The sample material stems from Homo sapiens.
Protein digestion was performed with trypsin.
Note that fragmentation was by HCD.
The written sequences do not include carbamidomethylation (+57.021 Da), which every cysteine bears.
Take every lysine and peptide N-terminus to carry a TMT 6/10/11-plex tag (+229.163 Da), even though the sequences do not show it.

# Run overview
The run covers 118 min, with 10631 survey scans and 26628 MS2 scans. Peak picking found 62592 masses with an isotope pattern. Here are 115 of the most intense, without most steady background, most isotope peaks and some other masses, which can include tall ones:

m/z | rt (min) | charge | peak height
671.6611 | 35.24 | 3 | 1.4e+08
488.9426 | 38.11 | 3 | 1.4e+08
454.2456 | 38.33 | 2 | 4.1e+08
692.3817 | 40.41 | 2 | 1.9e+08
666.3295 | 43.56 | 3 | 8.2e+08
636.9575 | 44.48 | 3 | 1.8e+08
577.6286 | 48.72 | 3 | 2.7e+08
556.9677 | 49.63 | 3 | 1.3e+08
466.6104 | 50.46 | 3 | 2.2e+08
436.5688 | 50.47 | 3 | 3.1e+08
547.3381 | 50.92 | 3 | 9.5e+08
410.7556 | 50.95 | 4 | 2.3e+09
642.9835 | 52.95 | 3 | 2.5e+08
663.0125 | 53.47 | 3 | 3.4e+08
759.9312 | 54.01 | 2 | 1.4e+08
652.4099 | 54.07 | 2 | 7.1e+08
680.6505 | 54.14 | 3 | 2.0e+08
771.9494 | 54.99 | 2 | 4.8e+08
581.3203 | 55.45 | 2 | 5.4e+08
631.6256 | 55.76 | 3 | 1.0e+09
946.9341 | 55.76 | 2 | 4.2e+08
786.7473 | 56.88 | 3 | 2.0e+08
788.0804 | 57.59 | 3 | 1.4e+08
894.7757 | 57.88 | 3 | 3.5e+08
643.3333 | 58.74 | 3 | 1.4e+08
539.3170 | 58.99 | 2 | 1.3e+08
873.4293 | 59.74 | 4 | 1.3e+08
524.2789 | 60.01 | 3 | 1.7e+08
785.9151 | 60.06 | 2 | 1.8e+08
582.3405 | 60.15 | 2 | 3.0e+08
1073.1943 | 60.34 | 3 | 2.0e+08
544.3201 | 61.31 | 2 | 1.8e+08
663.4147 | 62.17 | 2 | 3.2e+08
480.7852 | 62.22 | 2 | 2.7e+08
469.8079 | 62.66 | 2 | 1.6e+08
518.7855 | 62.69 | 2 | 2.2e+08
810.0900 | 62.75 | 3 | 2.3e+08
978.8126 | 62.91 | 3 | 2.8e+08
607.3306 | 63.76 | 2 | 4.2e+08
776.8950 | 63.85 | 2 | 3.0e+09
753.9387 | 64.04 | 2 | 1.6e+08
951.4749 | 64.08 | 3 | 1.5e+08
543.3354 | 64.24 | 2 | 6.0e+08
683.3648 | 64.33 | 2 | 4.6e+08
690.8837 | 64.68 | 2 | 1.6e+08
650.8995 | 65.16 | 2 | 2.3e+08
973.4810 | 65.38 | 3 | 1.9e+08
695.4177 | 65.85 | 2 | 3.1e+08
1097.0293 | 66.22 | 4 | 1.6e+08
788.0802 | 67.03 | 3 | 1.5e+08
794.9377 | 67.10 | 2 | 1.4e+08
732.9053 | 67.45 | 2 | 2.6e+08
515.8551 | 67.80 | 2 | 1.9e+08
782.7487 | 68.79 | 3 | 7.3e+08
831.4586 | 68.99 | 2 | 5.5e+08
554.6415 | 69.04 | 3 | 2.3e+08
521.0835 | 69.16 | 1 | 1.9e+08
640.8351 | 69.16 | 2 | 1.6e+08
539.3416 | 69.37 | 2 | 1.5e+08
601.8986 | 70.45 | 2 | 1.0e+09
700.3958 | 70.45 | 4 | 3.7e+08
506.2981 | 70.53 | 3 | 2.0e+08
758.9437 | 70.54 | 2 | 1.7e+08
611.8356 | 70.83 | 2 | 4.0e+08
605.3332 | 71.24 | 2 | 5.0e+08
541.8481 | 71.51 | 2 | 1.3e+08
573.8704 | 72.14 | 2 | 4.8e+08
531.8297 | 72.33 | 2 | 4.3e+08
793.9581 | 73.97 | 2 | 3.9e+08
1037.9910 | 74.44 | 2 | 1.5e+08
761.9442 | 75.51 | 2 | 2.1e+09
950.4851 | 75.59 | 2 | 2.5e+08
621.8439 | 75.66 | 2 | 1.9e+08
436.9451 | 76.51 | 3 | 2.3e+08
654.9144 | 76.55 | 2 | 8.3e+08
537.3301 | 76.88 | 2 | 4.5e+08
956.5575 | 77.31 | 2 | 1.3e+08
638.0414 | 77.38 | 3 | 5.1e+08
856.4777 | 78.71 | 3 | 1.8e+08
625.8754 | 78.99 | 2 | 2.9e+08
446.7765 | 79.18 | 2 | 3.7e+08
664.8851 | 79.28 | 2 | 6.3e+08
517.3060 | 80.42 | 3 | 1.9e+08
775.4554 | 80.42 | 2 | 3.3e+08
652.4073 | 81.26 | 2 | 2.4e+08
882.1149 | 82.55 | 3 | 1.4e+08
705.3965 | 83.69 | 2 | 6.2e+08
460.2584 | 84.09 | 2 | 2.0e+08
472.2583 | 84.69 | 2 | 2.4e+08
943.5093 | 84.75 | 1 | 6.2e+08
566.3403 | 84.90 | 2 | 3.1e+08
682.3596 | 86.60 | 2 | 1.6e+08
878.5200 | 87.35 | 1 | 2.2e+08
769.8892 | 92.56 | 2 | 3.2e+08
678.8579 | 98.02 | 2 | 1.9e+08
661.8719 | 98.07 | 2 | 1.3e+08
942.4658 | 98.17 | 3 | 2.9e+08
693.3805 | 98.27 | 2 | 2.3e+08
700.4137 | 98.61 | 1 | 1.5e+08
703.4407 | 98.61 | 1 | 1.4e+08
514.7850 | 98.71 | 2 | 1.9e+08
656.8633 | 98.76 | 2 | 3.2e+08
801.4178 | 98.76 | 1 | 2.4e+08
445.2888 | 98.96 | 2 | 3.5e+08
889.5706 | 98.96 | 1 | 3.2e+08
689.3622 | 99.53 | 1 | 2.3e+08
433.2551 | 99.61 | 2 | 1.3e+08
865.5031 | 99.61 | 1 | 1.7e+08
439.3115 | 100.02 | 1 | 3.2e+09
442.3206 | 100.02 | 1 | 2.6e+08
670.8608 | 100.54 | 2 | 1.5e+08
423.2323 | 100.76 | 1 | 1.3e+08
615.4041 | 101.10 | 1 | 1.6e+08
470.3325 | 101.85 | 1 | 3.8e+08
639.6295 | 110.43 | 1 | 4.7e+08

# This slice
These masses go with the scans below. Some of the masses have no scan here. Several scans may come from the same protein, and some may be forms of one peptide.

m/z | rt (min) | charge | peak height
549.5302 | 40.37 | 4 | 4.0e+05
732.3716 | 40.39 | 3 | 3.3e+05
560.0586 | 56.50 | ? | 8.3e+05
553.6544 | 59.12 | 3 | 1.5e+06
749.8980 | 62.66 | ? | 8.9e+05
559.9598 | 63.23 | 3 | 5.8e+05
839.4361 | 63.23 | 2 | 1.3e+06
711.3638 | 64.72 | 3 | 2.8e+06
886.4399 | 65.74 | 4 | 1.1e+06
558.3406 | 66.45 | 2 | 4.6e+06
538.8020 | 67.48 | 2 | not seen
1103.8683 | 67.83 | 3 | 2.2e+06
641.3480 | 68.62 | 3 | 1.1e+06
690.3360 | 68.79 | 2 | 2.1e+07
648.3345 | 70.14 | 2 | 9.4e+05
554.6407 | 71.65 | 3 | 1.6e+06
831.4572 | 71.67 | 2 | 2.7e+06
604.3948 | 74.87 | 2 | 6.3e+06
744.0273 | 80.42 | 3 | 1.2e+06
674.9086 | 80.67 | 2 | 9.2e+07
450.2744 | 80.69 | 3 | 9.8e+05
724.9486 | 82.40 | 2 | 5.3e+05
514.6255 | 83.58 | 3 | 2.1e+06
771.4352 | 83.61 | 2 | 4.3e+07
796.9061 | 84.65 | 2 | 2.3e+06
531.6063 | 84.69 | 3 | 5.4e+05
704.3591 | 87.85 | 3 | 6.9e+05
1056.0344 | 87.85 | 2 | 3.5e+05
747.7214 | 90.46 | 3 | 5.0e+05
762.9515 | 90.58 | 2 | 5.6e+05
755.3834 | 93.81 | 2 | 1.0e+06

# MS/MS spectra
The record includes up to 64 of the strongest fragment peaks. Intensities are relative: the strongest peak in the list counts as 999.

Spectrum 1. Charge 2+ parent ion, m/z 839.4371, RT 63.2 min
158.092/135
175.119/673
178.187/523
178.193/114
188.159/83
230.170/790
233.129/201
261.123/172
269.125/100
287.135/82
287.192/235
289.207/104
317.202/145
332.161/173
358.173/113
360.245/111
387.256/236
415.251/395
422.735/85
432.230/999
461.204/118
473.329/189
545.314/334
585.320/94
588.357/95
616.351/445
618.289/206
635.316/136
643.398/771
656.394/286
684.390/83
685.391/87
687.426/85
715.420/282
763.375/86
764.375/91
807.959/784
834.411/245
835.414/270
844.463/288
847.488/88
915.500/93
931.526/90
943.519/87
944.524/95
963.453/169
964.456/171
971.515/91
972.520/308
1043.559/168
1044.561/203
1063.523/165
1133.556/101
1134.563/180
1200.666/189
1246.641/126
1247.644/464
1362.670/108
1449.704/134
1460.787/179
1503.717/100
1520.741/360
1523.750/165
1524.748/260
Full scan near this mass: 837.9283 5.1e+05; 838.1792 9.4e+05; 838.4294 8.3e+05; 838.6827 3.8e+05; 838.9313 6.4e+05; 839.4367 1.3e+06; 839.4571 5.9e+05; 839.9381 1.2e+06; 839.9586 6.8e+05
Proposed sequence: SDLAVEAGAPYAER, probability 0.99
From: Immunoglobulin superfamily member 8 (IGSF8, Q969P0)
Fragment annotation:
175.119: y1
635.316: y5
763.375: y7
834.411: y8
963.453: y9
1133.556: y11
1246.641: y12
317.202: b1
432.230: b2
545.314: b3
616.351: b4
715.420: b5
844.463: b6
915.500: b7
972.520: b8
1043.559: b9
158.092: y1-NH3
287.135: y2-NH3
358.173: y3-NH3
618.289: y5-NH3
289.207: a1
588.357: a4
687.426: a5
944.524: a8
332.161: int(APY)
461.204: int(PYAE)
230.170: intact tag
964.456: y9 13C
1044.561: b9 13C

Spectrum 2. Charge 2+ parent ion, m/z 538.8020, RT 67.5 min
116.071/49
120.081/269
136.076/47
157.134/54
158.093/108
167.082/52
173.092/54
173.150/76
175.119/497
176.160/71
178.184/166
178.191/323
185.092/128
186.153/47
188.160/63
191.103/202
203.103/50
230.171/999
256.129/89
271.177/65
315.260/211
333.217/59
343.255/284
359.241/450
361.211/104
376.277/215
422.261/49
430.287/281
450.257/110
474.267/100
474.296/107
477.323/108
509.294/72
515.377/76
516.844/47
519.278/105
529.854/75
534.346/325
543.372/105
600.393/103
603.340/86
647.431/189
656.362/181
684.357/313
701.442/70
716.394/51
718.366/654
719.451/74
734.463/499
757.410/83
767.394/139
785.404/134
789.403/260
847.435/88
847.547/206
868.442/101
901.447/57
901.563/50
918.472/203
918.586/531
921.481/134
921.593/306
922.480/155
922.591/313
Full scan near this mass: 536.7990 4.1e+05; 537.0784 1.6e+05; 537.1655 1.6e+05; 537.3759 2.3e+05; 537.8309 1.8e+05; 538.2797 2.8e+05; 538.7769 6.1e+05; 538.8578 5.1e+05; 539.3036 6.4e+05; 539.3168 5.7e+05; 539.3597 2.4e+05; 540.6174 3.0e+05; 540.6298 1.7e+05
Proposed sequence: MIEDAIR, probability 0.98
From: RAF proto-oncogene serine/threonine-protein kinase (RAF1, P04049)
Fragment annotation:
175.119: y1
359.241: y3
474.267: y4
716.394: y6
361.211: b1
474.296: b2
603.340: b3
718.366: b4
789.403: b5
158.093: y1-NH3
271.177: y2-NH3
333.217: a1
230.171: intact tag

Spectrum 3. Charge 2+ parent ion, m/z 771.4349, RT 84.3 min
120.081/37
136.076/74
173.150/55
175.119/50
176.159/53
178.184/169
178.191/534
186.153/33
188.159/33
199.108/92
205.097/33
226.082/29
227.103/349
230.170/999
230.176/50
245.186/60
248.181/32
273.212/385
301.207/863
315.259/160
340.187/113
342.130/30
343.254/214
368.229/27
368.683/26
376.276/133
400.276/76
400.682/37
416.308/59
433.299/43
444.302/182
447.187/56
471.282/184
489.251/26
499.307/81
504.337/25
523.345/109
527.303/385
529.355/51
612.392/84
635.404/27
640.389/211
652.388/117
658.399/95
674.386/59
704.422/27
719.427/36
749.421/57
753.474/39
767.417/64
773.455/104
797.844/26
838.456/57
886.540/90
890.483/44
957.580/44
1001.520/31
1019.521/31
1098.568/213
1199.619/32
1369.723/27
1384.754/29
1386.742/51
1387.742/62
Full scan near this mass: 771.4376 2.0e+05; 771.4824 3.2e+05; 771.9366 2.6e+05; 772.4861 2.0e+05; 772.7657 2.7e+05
Proposed sequence: LTPYADEFK, probability 0.99
From: Apolipoprotein A-IV (APOA4, P06727)
Fragment annotation:
376.276: y1
523.345: y2
652.388: y3
767.417: y4
838.456: y5
1001.520: y6
1098.568: y7
1199.619: y8
343.254: b1
444.302: b2
704.422: b4
890.483: b6
1019.521: b7
315.259: a1
416.308: a2
447.187: int(PYAD)
120.081: imm F
136.076: imm Y
230.170: intact tag

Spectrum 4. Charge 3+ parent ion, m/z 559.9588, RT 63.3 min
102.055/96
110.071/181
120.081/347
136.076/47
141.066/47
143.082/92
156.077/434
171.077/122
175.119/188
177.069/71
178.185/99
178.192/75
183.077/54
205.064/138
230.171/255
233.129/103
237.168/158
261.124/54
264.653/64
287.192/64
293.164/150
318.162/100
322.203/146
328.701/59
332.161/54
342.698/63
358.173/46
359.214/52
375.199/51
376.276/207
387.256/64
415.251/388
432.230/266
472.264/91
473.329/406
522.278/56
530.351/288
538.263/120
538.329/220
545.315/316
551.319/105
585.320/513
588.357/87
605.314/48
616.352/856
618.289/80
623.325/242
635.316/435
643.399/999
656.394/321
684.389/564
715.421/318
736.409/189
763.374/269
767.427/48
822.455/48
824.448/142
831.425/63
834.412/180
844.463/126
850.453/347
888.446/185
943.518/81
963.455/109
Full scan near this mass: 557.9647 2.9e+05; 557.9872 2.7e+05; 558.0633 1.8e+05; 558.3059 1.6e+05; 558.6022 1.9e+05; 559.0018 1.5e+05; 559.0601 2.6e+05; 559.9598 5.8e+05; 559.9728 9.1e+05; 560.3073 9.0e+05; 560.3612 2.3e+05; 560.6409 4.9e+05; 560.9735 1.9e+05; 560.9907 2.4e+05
The same neutral mass as scan 1, at another charge and at about the same time. The peaks in common include that scan's b4, b5, b6, y1, y5, y7, y8 and y9.
Proposed sequence: SDLAVEAGAPYAER, probability 0.99
From: Immunoglobulin superfamily member 8 (IGSF8, Q969P0)
Fragment annotation:
175.119: y1
375.199: y3
538.263: y4
635.316: y5
318.162: y5^2+
763.374: y7
834.412: y8
963.455: y9
432.230: b2
545.315: b3
616.352: b4
715.421: b5
844.463: b6
358.173: y3-NH3
261.124: y4-NH3^2+
618.289: y5-NH3
588.357: a4
332.161: int(APY)
102.055: imm E
136.076: imm Y
230.171: intact tag

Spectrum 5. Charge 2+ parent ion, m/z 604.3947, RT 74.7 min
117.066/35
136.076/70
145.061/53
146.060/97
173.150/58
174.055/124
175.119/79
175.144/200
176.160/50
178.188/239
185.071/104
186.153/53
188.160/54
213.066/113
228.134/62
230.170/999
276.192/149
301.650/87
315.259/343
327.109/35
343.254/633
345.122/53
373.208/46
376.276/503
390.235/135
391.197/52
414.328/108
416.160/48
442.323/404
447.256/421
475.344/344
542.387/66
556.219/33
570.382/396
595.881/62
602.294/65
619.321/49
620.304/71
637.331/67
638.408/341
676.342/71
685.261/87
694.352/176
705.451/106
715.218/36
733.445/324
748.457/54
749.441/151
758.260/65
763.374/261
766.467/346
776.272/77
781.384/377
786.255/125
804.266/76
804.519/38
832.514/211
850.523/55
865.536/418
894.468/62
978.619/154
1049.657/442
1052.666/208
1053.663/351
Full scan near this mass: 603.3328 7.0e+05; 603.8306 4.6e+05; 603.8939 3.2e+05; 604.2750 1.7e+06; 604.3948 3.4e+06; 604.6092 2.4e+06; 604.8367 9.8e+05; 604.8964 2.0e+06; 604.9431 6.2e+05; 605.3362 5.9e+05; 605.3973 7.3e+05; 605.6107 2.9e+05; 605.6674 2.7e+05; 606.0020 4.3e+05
Proposed sequence: none found

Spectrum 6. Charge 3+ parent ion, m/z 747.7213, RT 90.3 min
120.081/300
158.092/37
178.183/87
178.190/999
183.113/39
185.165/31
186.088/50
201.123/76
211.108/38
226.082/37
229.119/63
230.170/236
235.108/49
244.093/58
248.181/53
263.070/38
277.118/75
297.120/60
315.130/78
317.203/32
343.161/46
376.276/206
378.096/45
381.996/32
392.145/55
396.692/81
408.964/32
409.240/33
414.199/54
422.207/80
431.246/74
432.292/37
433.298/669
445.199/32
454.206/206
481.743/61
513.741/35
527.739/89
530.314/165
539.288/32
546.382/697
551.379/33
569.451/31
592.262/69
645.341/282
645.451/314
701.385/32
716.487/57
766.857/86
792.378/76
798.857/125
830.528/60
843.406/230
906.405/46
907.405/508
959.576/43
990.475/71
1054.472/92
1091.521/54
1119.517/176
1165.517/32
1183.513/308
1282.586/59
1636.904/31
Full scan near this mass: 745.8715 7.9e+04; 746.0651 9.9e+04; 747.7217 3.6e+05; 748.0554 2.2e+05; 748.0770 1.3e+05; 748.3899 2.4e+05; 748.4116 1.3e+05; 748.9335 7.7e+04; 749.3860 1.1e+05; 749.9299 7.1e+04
Proposed sequence: SNVDM[Oxidation]DFEVENAVLGK, probability 0.99
From: Coagulation factor XIII A chain (F13A1, P00488)
Fragment annotation:
376.276: y1
433.298: y2
546.382: y3
645.451: y4
716.487: y5
830.528: y6
959.576: y7
317.203: b1
431.246: b2
530.314: b3
645.341: b4
792.378: b5
907.405: b6
1054.472: b7
1183.513: b8
1282.586: b9
843.406: b6-CH4SO
990.475: b7-CH4SO
1119.517: b8-CH4SO
158.092: int(NA-CO)
186.088: int(NA)
201.123: int(EV-CO)
211.108: int(EV-H2O)
226.082: int(EN-H2O)
229.119: int(EV)
244.093: int(EN)
263.070: int(DM[Oxidation])
277.118: int(FE)
297.120: int(ENA-H2O)
315.130: int(ENA)
343.161: int(VEN)
378.096: int(DM[Oxidation]D)
392.145: int(DFE)
414.199: int(VENA)
120.081: imm F
230.170: intact tag

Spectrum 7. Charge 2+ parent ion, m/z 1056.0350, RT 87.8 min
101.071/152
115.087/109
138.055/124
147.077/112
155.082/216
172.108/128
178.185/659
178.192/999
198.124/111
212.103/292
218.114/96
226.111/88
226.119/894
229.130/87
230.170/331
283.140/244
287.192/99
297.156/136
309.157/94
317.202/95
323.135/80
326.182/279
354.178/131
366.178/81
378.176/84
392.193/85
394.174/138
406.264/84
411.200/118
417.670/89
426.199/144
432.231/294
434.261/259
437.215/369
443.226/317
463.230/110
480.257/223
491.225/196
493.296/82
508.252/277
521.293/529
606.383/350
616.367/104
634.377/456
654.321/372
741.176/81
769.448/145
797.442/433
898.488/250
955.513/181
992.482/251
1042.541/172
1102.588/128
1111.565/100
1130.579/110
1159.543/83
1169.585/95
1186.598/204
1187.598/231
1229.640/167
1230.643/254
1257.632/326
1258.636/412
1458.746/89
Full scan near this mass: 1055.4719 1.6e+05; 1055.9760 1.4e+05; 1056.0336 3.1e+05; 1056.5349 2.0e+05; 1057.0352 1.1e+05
Proposed sequence: GFSLYTGSSGALSPGGPQAQ, probability 0.99
From: EMILIN-1 (EMILIN1, Q9Y6C2)
Fragment annotation:
147.077: y1
218.114: y2
443.226: y4
654.321: y7
287.192: b1
434.261: b2
521.293: b3
634.377: b4
797.442: b5
898.488: b6
955.513: b7
1042.541: b8
1186.598: b10
1257.632: b11
426.199: y4-NH3
616.367: b4-H2O
1111.565: b9-H2O
406.264: a2
493.296: a3
606.383: a4
769.448: a5
1229.640: a11
212.103: int(PGG)
283.140: int(GPQ)
297.156: int(PQA)
309.157: int(PGGP)
354.178: int(GPQA)
437.215: int(PGGPQ)
508.252: int(PGGPQA)
101.071: imm Q
230.170: intact tag
1187.598: b10 13C
1230.643: a11 13C
1258.636: b11 13C

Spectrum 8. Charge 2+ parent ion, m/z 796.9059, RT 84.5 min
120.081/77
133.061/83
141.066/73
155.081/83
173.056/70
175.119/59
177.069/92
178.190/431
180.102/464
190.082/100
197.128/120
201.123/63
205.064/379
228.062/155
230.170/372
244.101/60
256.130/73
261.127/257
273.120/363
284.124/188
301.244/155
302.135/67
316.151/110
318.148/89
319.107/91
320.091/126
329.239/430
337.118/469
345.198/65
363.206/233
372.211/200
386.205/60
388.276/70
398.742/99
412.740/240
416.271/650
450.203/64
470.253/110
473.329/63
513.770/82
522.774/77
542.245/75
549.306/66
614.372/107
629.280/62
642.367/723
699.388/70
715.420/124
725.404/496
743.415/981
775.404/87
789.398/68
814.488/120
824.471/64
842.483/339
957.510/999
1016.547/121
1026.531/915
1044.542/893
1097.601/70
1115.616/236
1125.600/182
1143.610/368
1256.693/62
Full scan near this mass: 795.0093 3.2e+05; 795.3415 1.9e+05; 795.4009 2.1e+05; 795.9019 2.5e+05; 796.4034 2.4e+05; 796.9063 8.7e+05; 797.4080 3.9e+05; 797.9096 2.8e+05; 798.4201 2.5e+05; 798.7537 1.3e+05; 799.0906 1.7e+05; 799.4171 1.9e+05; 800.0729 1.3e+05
Proposed sequence: VSPETVDSVIM[Oxidation]GN, probability 0.99
From: 3-ketoacyl-CoA thiolase, mitochondrial (ACAA2, P42765)
Fragment annotation:
133.061: y1
190.082: y2
337.118: y3
450.203: y4
329.239: b1
416.271: b2
642.367: b4
743.415: b5
842.483: b6
957.510: b7
1044.542: b8
1143.610: b9
1256.693: b10
173.056: y2-NH3
273.120: y3-CH4SO
319.107: y3-H2O
320.091: y3-NH3
386.205: y4-CH4SO
725.404: b5-H2O
824.471: b6-H2O
1026.531: b8-H2O
1125.600: b9-H2O
301.244: a1
388.276: a2
614.372: a4
715.420: a5
814.488: a6
1016.547: a8
1115.616: a9
177.069: int(M[Oxidation]G-CO)
201.123: int(TV)
205.064: int(M[Oxidation]G)
261.127: int(IM[Oxidation])
284.124: int(VDS-H2O)
302.135: int(VDS)
316.151: int(TVD)
318.148: int(IM[Oxidation]G)
542.245: int(PETVD)
629.280: int(PETVDS)
230.170: intact tag

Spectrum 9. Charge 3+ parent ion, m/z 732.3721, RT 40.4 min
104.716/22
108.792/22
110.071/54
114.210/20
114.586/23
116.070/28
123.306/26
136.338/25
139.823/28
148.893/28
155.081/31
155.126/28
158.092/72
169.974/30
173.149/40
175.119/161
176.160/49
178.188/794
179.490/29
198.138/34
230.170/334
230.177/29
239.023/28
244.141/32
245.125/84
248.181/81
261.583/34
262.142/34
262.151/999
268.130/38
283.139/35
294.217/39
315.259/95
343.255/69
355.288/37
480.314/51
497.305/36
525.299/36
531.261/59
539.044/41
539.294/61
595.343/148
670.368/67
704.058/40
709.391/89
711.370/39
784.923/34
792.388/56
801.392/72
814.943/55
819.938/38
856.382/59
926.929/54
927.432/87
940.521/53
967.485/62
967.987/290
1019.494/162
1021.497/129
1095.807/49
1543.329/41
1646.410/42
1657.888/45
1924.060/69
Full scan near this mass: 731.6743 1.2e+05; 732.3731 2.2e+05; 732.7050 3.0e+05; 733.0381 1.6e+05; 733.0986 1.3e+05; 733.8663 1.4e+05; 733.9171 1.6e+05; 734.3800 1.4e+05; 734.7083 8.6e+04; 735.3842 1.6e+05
Proposed sequence: LHDEKEETAGSYDSR, probability 0.99
From: Protein diaphanous homolog 1 (DIAPH1, O60610)
Fragment annotation:
175.119: y1
262.151: y2
856.382: y8
926.929: y14^2+
343.255: b1
480.314: b2
595.343: b3
670.368: b7^2+
784.923: b10^2+
967.485: b13^2+
158.092: y1-NH3
244.141: y2-H2O
245.125: y2-NH3
315.259: a1
110.071: imm H
230.170: intact tag
927.432: y14^2+ 13C

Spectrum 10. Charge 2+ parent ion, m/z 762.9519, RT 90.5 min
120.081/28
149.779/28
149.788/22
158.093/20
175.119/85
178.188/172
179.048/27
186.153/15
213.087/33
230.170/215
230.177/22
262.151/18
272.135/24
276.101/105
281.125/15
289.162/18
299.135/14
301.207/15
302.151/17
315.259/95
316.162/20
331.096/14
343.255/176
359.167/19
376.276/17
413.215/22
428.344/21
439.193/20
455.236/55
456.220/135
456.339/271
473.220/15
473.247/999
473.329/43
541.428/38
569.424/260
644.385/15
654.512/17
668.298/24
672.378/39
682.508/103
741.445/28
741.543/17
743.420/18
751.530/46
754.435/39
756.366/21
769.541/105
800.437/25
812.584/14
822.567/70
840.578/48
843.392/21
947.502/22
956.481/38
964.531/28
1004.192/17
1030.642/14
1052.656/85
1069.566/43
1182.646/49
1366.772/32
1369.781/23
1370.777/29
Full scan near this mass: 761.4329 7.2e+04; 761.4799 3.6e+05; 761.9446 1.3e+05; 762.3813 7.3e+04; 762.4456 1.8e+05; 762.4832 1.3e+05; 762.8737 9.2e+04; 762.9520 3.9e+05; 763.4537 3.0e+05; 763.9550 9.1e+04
Proposed sequence: LLIISAPDPSNR, probability 0.99
From: Sushi repeat-containing protein SRPX2 (SRPX2, O60687)
Fragment annotation:
175.119: y1
289.162: y2
473.247: y4
756.366: y7
843.392: y8
956.481: y9
1069.566: y10
1182.646: y11
343.255: b1
456.339: b2
569.424: b3
682.508: b4
769.541: b5
840.578: b6
1052.656: b8
158.093: y1-NH3
272.135: y2-NH3
359.167: y3-NH3
455.236: y4-H2O
456.220: y4-NH3
668.298: y6-NH3
751.530: b5-H2O
822.567: b6-H2O
315.259: a1
428.344: a2
541.428: a3
654.512: a4
741.543: a5
812.584: a6
754.435: precursor-NH3^2+
213.087: int(PD)
281.125: int(PSN-H2O)
299.135: int(PSN)
230.170: intact tag

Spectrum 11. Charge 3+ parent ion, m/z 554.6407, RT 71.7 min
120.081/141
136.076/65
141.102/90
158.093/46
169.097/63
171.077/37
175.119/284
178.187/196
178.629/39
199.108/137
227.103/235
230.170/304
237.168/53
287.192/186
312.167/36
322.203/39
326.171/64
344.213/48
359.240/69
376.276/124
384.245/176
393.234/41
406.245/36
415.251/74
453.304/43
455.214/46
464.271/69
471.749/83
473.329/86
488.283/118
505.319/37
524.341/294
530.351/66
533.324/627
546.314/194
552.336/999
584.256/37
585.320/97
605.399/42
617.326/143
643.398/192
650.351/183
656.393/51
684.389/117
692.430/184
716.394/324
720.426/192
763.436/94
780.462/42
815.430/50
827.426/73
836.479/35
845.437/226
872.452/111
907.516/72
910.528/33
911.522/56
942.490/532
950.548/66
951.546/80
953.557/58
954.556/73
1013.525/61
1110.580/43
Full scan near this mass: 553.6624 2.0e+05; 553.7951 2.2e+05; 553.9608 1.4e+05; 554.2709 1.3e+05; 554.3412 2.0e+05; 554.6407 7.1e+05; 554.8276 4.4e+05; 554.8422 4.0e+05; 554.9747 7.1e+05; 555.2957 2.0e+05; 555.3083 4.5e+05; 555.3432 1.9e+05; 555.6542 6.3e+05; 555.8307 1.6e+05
Proposed sequence: GPPAPAPEVEELAR, probability 0.99
From: Nestin (NES, P48681)
Fragment annotation:
175.119: y1
359.240: y3
488.283: y4
617.326: y5
716.394: y6
845.437: y7
942.490: y8
471.749: y8^2+
1013.525: y9
1110.580: y10
287.192: b1
384.245: b2
552.336: b4
720.426: b6
158.093: y1-NH3
827.426: y7-H2O
453.304: a3
524.341: a4
692.430: a6
141.102: int(PA-CO)
169.097: int(PA)
199.108: int(PE-CO)
227.103: int(PE)
326.171: int(PEV)
455.214: int(PEVE)
584.256: int(PEVEE)
230.170: intact tag

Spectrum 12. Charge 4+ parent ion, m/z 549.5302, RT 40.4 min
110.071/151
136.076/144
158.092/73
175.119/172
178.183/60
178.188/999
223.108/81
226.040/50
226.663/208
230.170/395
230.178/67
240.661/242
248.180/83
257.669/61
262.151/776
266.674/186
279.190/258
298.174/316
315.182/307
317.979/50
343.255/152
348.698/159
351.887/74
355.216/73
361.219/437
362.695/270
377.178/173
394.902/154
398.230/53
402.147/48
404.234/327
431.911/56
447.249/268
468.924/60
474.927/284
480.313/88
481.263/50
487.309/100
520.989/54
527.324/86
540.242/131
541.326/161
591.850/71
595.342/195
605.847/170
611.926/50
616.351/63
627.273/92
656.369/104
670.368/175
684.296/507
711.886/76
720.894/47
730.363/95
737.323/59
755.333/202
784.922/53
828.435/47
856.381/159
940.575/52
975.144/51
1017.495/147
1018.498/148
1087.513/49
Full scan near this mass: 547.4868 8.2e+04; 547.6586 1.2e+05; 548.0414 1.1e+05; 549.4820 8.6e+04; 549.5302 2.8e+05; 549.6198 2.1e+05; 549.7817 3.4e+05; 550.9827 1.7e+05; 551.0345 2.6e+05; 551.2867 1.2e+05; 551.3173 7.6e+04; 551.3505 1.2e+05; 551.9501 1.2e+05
The same neutral mass as scan 9, in a different charge state and at about the same time. Shared peaks include that scan's b1, b2, b3, b7^2+, b10^2+, y1, y2 and y8.
Proposed sequence: LHDEKEETAGSYDSR, probability 0.99
From: Protein diaphanous homolog 1 (DIAPH1, O60610)
Fragment annotation:
175.119: y1
262.151: y2
377.178: y3
540.242: y4
627.273: y5
684.296: y6
755.333: y7
856.381: y8
343.255: b1
480.313: b2
240.661: b2^2+
595.342: b3
298.174: b3^2+
362.695: b4^2+
541.326: b5^2+
361.219: b5^3+
605.847: b6^2+
404.234: b6^3+
670.368: b7^2+
447.249: b7^3+
720.894: b8^2+
784.922: b10^2+
828.435: b11^2+
158.092: y1-NH3
737.323: y7-H2O
711.886: b8-H2O^2+
487.309: int(EK)
616.351: int(EKE)
110.071: imm H
136.076: imm Y
230.170: intact tag

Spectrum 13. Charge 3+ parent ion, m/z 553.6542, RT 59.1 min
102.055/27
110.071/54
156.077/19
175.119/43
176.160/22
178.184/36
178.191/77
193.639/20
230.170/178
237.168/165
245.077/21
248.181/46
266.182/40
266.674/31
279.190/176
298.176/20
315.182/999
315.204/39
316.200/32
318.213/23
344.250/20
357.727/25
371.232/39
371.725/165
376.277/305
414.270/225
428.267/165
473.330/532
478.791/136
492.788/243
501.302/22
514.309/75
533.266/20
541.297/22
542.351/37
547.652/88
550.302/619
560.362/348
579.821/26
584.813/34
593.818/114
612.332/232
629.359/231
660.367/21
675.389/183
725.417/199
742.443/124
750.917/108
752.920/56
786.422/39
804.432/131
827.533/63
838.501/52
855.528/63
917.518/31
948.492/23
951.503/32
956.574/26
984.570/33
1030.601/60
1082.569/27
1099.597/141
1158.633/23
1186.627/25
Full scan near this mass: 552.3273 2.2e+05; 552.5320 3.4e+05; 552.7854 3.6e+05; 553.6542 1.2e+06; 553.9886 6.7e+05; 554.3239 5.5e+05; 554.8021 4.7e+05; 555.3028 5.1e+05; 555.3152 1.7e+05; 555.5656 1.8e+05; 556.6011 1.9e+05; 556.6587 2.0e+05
Proposed sequence: RAGDLLEDSPK, probability 0.99
From: Hepatoma-derived growth factor (HDGF, P51858)
Fragment annotation:
376.277: y1
473.330: y2
237.168: y2^2+
560.362: y3
675.389: y4
804.432: y5
917.518: y6
1030.601: y7
193.639: b1^2+
629.359: b4
315.182: b4^2+
742.443: b5
371.725: b5^2+
855.528: b6
428.267: b6^2+
984.570: b7
492.788: b7^2+
1099.597: b8
550.302: b8^2+
1186.627: b9
593.818: b9^2+
542.351: y3-H2O
786.422: y5-H2O
612.332: b4-NH3
725.417: b5-NH3
838.501: b6-NH3
1082.569: b8-NH3
541.297: b8-H2O^2+
584.813: b9-H2O^2+
827.533: a6
956.574: a7
1158.633: a9
547.652: precursor-H2O^3+
245.077: int(ED)
102.055: imm E
230.170: intact tag

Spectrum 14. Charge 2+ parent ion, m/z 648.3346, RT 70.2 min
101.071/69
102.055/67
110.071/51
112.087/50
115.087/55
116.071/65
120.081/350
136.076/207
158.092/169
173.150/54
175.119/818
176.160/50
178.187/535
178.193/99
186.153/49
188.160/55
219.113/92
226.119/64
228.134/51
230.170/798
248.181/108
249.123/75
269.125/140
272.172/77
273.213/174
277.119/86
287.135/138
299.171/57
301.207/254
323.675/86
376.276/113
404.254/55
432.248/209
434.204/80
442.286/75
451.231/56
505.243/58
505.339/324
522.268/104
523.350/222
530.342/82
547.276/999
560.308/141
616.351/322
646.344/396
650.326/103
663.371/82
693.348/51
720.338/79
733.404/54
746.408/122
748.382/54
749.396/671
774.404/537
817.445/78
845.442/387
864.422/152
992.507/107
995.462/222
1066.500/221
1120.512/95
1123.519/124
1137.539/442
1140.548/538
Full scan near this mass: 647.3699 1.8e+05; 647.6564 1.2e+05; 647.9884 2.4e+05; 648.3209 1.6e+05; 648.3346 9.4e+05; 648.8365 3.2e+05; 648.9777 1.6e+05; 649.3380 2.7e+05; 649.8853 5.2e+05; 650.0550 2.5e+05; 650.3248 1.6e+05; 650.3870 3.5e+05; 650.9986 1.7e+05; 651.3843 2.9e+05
Proposed sequence: AMDVQAFER, probability 0.99
From: cAMP-dependent protein kinase type II-beta regulatory subunit (PRKAR2B, P31323)
Fragment annotation:
175.119: y1
451.231: y3
522.268: y4
650.326: y5
749.396: y6
864.422: y7
995.462: y8
301.207: b1
432.248: b2
547.276: b3
646.344: b4
774.404: b5
845.442: b6
992.507: b7
158.092: y1-NH3
287.135: y2-NH3
434.204: y3-NH3
505.243: y4-NH3
273.213: a1
404.254: a2
746.408: a5
817.445: a6
219.113: int(AF)
228.134: int(VQ)
249.123: int(FE-CO)
277.119: int(FE)
299.171: int(VQA)
101.071: imm Q
102.055: imm E
112.087: imm R-NH3
120.081: imm F
230.170: intact tag

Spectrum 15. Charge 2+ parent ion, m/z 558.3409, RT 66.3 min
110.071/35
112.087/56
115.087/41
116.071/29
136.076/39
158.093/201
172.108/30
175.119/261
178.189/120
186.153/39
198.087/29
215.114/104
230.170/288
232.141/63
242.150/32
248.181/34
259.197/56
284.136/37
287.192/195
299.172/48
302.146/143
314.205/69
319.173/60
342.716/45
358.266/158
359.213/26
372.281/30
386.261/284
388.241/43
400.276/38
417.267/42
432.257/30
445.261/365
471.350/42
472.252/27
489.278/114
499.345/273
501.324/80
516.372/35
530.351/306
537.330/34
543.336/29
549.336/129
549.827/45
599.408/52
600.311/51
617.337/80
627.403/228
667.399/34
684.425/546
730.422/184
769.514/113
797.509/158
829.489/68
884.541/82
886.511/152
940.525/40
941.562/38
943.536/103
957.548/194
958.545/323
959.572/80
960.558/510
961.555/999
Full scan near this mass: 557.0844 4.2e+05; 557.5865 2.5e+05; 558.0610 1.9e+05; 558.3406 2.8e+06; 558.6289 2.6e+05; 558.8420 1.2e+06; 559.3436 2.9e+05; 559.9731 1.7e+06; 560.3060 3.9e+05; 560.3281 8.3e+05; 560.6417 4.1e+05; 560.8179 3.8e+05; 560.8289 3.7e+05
Proposed sequence: GVLQGLSGR, probability 0.99
From: EMILIN-1 (EMILIN1, Q9Y6C2)
Fragment annotation:
175.119: y1
232.141: y2
319.173: y3
432.257: y4
489.278: y5
617.337: y6
730.422: y7
829.489: y8
287.192: b1
386.261: b2
499.345: b3
627.403: b4
684.425: b5
797.509: b6
884.541: b7
941.562: b8
158.093: y1-NH3
215.114: y2-NH3
302.146: y3-NH3
472.252: y5-NH3
600.311: y6-NH3
667.399: b5-NH3
259.197: a1
358.266: a2
471.350: a3
599.408: a4
769.514: a6
549.336: precursor-H2O^2+
549.827: precursor-NH3^2+
242.150: int(LQ)
299.172: int(LQG)
112.087: imm R-NH3
230.170: intact tag

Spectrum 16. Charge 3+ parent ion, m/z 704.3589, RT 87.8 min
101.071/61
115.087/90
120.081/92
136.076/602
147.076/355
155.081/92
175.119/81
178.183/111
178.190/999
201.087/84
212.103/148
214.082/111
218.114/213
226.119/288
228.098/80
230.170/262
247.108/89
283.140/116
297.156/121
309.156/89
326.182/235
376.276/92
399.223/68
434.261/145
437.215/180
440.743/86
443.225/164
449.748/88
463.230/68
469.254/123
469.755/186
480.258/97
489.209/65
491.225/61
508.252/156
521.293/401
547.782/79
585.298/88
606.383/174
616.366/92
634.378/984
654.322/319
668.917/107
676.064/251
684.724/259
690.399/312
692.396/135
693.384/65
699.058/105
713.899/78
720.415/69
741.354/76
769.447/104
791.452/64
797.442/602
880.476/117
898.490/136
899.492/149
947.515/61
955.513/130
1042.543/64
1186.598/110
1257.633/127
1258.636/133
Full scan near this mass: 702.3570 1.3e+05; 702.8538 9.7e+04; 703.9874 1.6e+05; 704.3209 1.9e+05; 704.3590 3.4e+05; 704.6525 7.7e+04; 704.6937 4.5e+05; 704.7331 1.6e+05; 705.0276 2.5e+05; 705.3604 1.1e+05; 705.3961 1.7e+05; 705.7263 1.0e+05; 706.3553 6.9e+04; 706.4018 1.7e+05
Same neutral mass as scan 7, in a different charge state and at about the same time. Recurring here: scan 7's b7, b8, b10, b11, y1, y2, y4 and y7.
Proposed sequence: GFSLYTGSSGALSPGGPQAQ, probability 0.99
From: EMILIN-1 (EMILIN1, Q9Y6C2)
Fragment annotation:
147.076: y1
218.114: y2
443.225: y4
654.322: y7
741.354: y8
434.261: b2
521.293: b3
634.378: b4
797.442: b5
898.490: b6
955.513: b7
1042.543: b8
1186.598: b10
1257.633: b11
201.087: y2-NH3
616.366: b4-H2O
880.476: b6-H2O
606.383: a4
769.447: a5
155.081: int(PG)
212.103: int(PGG)
226.119: int(PQ)
283.140: int(GPQ)
297.156: int(PQA)
309.156: int(PGGP)
437.215: int(PGGPQ)
508.252: int(PGGPQA)
101.071: imm Q
120.081: imm F
136.076: imm Y
230.170: intact tag
899.492: b6 13C
1258.636: b11 13C

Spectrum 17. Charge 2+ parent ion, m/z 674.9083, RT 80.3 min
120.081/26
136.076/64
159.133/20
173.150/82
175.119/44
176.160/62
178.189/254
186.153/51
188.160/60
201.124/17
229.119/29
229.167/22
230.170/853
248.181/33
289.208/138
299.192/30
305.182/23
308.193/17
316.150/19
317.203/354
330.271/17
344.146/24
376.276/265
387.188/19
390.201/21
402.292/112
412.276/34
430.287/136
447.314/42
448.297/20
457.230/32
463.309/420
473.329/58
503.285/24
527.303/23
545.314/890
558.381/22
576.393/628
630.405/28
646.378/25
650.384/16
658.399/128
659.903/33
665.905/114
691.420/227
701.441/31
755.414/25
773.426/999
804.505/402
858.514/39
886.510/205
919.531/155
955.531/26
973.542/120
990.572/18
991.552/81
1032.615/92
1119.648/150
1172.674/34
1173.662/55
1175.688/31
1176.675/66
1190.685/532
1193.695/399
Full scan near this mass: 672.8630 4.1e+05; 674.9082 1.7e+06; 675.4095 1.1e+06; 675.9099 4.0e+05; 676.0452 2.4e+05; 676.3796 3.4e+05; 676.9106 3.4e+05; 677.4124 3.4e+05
Proposed sequence: SLDLDISK, probability 0.99
From: 3-ketoacyl-CoA thiolase, mitochondrial (ACAA2, P42765)
Fragment annotation:
376.276: y1
463.309: y2
576.393: y3
691.420: y4
804.505: y5
919.531: y6
1032.615: y7
317.203: b1
430.287: b2
545.314: b3
658.399: b4
773.426: b5
886.510: b6
973.542: b7
558.381: y3-H2O
412.276: b2-H2O
527.303: b3-H2O
755.414: b5-H2O
955.531: b7-H2O
289.208: a1
402.292: a2
630.405: a4
858.514: a6
665.905: precursor-H2O^2+
201.124: int(IS)
229.119: int(LD)
316.150: int(DIS)
344.146: int(DLD)
457.230: int(LDLD)
230.170: intact tag

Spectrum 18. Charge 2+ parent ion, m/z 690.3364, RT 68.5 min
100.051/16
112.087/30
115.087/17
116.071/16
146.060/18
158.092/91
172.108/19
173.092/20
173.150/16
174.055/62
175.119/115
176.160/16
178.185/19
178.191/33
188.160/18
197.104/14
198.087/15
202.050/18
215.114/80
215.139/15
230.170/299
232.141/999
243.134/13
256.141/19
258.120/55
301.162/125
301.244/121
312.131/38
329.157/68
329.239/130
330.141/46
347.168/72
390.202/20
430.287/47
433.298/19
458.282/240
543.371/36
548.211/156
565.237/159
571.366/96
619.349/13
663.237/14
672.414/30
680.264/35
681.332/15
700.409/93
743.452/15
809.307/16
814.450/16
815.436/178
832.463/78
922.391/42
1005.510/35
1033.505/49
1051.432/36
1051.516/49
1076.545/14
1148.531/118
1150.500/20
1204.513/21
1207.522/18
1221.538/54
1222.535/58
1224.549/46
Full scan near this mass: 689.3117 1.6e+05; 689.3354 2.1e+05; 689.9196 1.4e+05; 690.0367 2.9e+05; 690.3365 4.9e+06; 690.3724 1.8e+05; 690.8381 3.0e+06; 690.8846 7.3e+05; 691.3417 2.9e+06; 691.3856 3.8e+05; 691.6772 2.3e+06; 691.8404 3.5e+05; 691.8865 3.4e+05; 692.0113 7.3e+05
Proposed sequence: VELQCECGR, probability 0.95
From: Transcriptional repressor NF-X1 (NFX1, Q12986)
Fragment annotation:
175.119: y1
232.141: y2
809.307: y6
922.391: y7
1051.432: y8
329.239: b1
458.282: b2
571.366: b3
1148.531: b7
158.092: y1-NH3
215.114: y2-NH3
663.237: y5-H2O
301.244: a1
430.287: a2
543.371: a3
681.332: precursor-H2O^2+
215.139: int(EL-CO)
243.134: int(EL)
112.087: imm R-NH3
230.170: intact tag

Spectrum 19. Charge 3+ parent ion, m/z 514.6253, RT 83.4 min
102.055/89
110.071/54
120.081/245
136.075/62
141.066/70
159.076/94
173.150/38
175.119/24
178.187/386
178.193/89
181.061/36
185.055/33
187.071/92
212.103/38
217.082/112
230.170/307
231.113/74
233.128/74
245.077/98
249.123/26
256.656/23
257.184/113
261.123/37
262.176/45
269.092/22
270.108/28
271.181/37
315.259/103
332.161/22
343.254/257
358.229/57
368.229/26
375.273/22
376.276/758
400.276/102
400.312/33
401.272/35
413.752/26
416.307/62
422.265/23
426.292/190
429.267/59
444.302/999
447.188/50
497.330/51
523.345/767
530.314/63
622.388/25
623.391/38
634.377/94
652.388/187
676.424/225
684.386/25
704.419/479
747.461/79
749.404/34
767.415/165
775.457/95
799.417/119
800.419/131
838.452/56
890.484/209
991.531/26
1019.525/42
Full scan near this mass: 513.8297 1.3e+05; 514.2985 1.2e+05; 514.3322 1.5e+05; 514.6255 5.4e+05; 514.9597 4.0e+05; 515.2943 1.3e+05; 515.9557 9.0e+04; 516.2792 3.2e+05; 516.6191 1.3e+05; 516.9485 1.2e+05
The same neutral mass as scan 3, in a different charge state. The peaks in common include scan 3's b4, b6, b7, y1, y2, y3, y4 and y5.
Proposed sequence: LTPYADEFK, probability 0.99
From: Apolipoprotein A-IV (APOA4, P06727)
Fragment annotation:
376.276: y1
523.345: y2
262.176: y2^2+
652.388: y3
767.415: y4
838.452: y5
343.254: b1
444.302: b2
704.419: b4
775.457: b5
890.484: b6
1019.525: b7
634.377: y3-H2O
749.404: y4-H2O
426.292: b2-H2O
315.259: a1
416.307: a2
676.424: a4
747.461: a5
991.531: a7
159.076: int(AD-CO)
187.071: int(AD)
217.082: int(DE-CO)
233.128: int(PY-CO)
245.077: int(DE)
261.123: int(PY)
332.161: int(PYA)
447.188: int(PYAD)
102.055: imm E
120.081: imm F
136.075: imm Y
230.170: intact tag

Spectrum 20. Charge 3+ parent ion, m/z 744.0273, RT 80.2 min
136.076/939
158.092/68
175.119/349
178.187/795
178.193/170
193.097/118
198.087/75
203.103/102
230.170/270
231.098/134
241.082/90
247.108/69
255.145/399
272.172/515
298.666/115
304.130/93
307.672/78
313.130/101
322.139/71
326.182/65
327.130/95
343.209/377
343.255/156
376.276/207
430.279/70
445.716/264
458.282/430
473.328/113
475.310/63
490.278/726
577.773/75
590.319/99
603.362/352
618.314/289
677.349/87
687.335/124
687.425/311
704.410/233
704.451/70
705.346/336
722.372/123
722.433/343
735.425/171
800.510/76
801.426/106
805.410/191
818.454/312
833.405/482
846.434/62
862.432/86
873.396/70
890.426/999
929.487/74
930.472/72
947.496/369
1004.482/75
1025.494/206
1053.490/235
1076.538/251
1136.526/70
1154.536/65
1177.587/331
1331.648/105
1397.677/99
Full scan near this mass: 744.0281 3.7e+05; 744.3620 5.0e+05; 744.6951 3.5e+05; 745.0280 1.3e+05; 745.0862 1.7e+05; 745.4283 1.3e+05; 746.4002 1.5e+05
Proposed sequence: LDCSQGYTEENTIFAPR, probability 0.99
From: Protein PBDC1 (PBDC1, Q9BVG4)
Fragment annotation:
175.119: y1
272.172: y2
343.209: y3
490.278: y4
603.362: y5
704.410: y6
818.454: y7
947.496: y8
1076.538: y9
1177.587: y10
1397.677: y12
343.255: b1
458.282: b2
618.314: b3
705.346: b4
833.405: b5
890.426: b6
1053.490: b7
1154.536: b8
158.092: y1-NH3
255.145: y2-NH3
326.182: y3-NH3
801.426: y7-NH3
929.487: y8-H2O
930.472: y8-NH3
687.335: b4-H2O
873.396: b6-NH3
1136.526: b8-H2O
590.319: a3
677.349: a4
805.410: a5
862.432: a6
1025.494: a7
203.103: int(TE-CO)
231.098: int(TE)
304.130: int(GYT-H2O)
322.139: int(GYT)
136.076: imm Y
230.170: intact tag

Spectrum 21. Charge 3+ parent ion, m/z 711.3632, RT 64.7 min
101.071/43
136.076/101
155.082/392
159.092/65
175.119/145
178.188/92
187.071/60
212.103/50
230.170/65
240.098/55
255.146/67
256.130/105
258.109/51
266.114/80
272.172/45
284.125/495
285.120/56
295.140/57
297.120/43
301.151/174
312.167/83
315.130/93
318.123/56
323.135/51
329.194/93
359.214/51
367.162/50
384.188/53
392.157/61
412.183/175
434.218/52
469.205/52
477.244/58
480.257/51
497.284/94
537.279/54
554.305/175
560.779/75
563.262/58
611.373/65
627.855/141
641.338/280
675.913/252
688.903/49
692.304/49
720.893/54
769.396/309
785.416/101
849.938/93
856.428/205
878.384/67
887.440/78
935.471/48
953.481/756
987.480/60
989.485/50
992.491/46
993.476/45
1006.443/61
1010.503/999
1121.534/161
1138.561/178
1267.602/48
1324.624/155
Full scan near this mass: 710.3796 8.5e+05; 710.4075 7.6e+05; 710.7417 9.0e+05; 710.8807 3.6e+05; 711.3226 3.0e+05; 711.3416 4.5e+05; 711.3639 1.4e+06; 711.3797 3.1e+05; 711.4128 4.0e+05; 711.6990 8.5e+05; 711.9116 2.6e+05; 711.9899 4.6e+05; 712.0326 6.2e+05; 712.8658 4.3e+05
Proposed sequence: EIRPNSTVQWEEVCR, probability 0.90
From: Coagulation factor XIII A chain (F13A1, P00488)
Fragment annotation:
175.119: y1
434.218: y3
563.262: y4
692.304: y5
878.384: y6
1006.443: y7
887.440: y14^2+
359.214: b1
627.855: b9^2+
720.893: b10^2+
785.416: b11^2+
849.938: b12^2+
318.123: y2-NH3
611.373: b3-NH3
101.071: imm Q
159.092: imm W
230.170: intact tag

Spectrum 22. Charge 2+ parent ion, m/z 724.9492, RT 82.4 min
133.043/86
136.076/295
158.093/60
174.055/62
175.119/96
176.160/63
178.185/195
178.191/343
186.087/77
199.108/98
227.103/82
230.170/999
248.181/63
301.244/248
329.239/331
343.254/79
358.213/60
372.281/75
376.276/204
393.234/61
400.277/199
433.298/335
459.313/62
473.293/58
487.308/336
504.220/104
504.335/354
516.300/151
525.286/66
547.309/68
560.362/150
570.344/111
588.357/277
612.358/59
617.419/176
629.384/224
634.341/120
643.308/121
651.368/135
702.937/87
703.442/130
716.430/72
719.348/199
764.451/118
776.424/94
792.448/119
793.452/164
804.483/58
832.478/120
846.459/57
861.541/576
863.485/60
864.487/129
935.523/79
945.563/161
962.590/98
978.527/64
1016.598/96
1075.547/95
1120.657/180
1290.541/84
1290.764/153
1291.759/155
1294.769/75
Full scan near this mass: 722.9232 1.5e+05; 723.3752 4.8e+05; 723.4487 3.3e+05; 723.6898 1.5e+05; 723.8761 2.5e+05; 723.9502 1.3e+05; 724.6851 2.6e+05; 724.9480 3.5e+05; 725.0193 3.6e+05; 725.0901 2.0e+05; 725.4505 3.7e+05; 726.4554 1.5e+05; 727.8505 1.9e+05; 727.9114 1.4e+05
Proposed sequence: VASTPFLAGK, probability 0.99
From: ABC-type organic anion transporter ABCA8 (ABCA8, O94911)
Fragment annotation:
376.276: y1
433.298: y2
504.335: y3
617.419: y4
861.541: y6
962.590: y7
1120.657: y9
329.239: b1
400.277: b2
487.308: b3
588.357: b4
832.478: b6
945.563: b7
1016.598: b8
570.344: b4-H2O
301.244: a1
372.281: a2
459.313: a3
560.362: a4
804.483: a6
716.430: precursor-NH3^2+
199.108: int(TP)
358.213: int(PFL)
230.170: intact tag

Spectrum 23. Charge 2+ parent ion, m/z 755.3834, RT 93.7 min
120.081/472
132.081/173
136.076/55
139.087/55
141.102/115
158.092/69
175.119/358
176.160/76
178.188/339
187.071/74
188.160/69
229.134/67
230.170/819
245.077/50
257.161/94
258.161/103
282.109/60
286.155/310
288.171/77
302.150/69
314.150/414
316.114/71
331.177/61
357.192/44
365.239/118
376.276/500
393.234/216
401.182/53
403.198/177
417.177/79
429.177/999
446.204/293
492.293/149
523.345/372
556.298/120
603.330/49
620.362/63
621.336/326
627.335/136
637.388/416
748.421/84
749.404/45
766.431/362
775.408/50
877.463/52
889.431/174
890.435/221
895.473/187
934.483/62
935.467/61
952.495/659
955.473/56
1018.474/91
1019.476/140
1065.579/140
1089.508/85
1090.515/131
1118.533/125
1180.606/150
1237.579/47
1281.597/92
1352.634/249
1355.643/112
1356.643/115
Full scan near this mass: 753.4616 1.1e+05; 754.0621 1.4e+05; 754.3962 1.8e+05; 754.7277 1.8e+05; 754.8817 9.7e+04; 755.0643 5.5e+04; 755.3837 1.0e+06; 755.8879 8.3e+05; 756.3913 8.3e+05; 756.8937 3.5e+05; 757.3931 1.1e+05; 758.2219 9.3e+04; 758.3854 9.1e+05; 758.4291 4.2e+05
Proposed sequence: YYAFDEAFVR, probability 0.99
From: Acidic fibroblast growth factor intracellular-binding protein (FIBP, O43427)
Fragment annotation:
175.119: y1
492.293: y4
621.336: y5
393.234: b1
556.298: b2
627.335: b3
889.431: b5
1018.474: b6
1089.508: b7
158.092: y1-NH3
257.161: y2-NH3
603.330: y5-H2O
365.239: a1
316.114: int(DEA)
120.081: imm F
136.076: imm Y
230.170: intact tag

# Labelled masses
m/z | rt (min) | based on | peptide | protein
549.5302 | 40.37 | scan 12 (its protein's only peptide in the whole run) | LHDEKEETAGSYDSR | DIAPH1 (rests on one peptide)
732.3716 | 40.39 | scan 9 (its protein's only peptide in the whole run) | LHDEKEETAGSYDSR | DIAPH1 (rests on one peptide)
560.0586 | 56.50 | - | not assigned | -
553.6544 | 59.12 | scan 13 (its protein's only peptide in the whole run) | RAGDLLEDSPK | HDGF (rests on one peptide)
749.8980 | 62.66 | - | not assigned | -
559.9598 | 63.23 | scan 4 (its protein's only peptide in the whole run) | SDLAVEAGAPYAER | IGSF8 (rests on one peptide)
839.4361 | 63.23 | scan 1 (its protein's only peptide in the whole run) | SDLAVEAGAPYAER | IGSF8 (rests on one peptide)
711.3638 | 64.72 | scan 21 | EIRPNSTVQWEEVCR | F13A1
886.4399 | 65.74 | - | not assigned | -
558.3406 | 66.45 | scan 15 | GVLQGLSGR | EMILIN1
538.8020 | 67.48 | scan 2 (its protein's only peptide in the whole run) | MIEDAIR | RAF1 (rests on one peptide)
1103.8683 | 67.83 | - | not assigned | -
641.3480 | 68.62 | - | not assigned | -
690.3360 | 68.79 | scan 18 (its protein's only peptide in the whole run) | VELQCECGR | NFX1 (rests on one peptide)
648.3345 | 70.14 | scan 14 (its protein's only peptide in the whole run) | AMDVQAFER | PRKAR2B (rests on one peptide)
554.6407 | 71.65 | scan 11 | GPPAPAPEVEELAR | NES
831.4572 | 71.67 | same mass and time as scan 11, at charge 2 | GPPAPAPEVEELAR | NES
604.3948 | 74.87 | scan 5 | not assigned | -
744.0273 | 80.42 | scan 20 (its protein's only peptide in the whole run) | LDCSQGYTEENTIFAPR | PBDC1 (rests on one peptide)
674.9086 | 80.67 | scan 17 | SLDLDISK | ACAA2
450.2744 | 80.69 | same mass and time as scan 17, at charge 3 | SLDLDISK | ACAA2
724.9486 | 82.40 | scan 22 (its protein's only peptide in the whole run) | VASTPFLAGK | ABCA8 (rests on one peptide)
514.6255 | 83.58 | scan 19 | LTPYADEFK | APOA4
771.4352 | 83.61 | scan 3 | LTPYADEFK | APOA4
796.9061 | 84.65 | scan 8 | VSPETVDSVIM[Oxidation]GN | ACAA2
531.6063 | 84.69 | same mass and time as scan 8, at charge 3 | VSPETVDSVIM[Oxidation]GN | ACAA2
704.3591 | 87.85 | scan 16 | GFSLYTGSSGALSPGGPQAQ | EMILIN1
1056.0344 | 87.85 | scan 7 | GFSLYTGSSGALSPGGPQAQ | EMILIN1
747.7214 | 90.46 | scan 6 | SNVDM[Oxidation]DFEVENAVLGK | F13A1
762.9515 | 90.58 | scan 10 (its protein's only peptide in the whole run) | LLIISAPDPSNR | SRPX2 (rests on one peptide)
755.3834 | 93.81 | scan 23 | YYAFDEAFVR | FIBP

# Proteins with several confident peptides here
- Scans 6 and 21: 2 peptides of Coagulation factor XIII A chain (F13A1, P00488). These scans cover residues 517-532 and 683-697 of its 732 residues.
- Scans 7, 15 and 16: 2 peptides of EMILIN-1 (EMILIN1, Q9Y6C2). These scans cover residues 28-47 and 197-205 of its 1016 residues.
- Scans 8 and 17: 2 peptides of 3-ketoacyl-CoA thiolase, mitochondrial (ACAA2, P42765). These scans cover residues 46-58 and 333-340 of its 397 residues.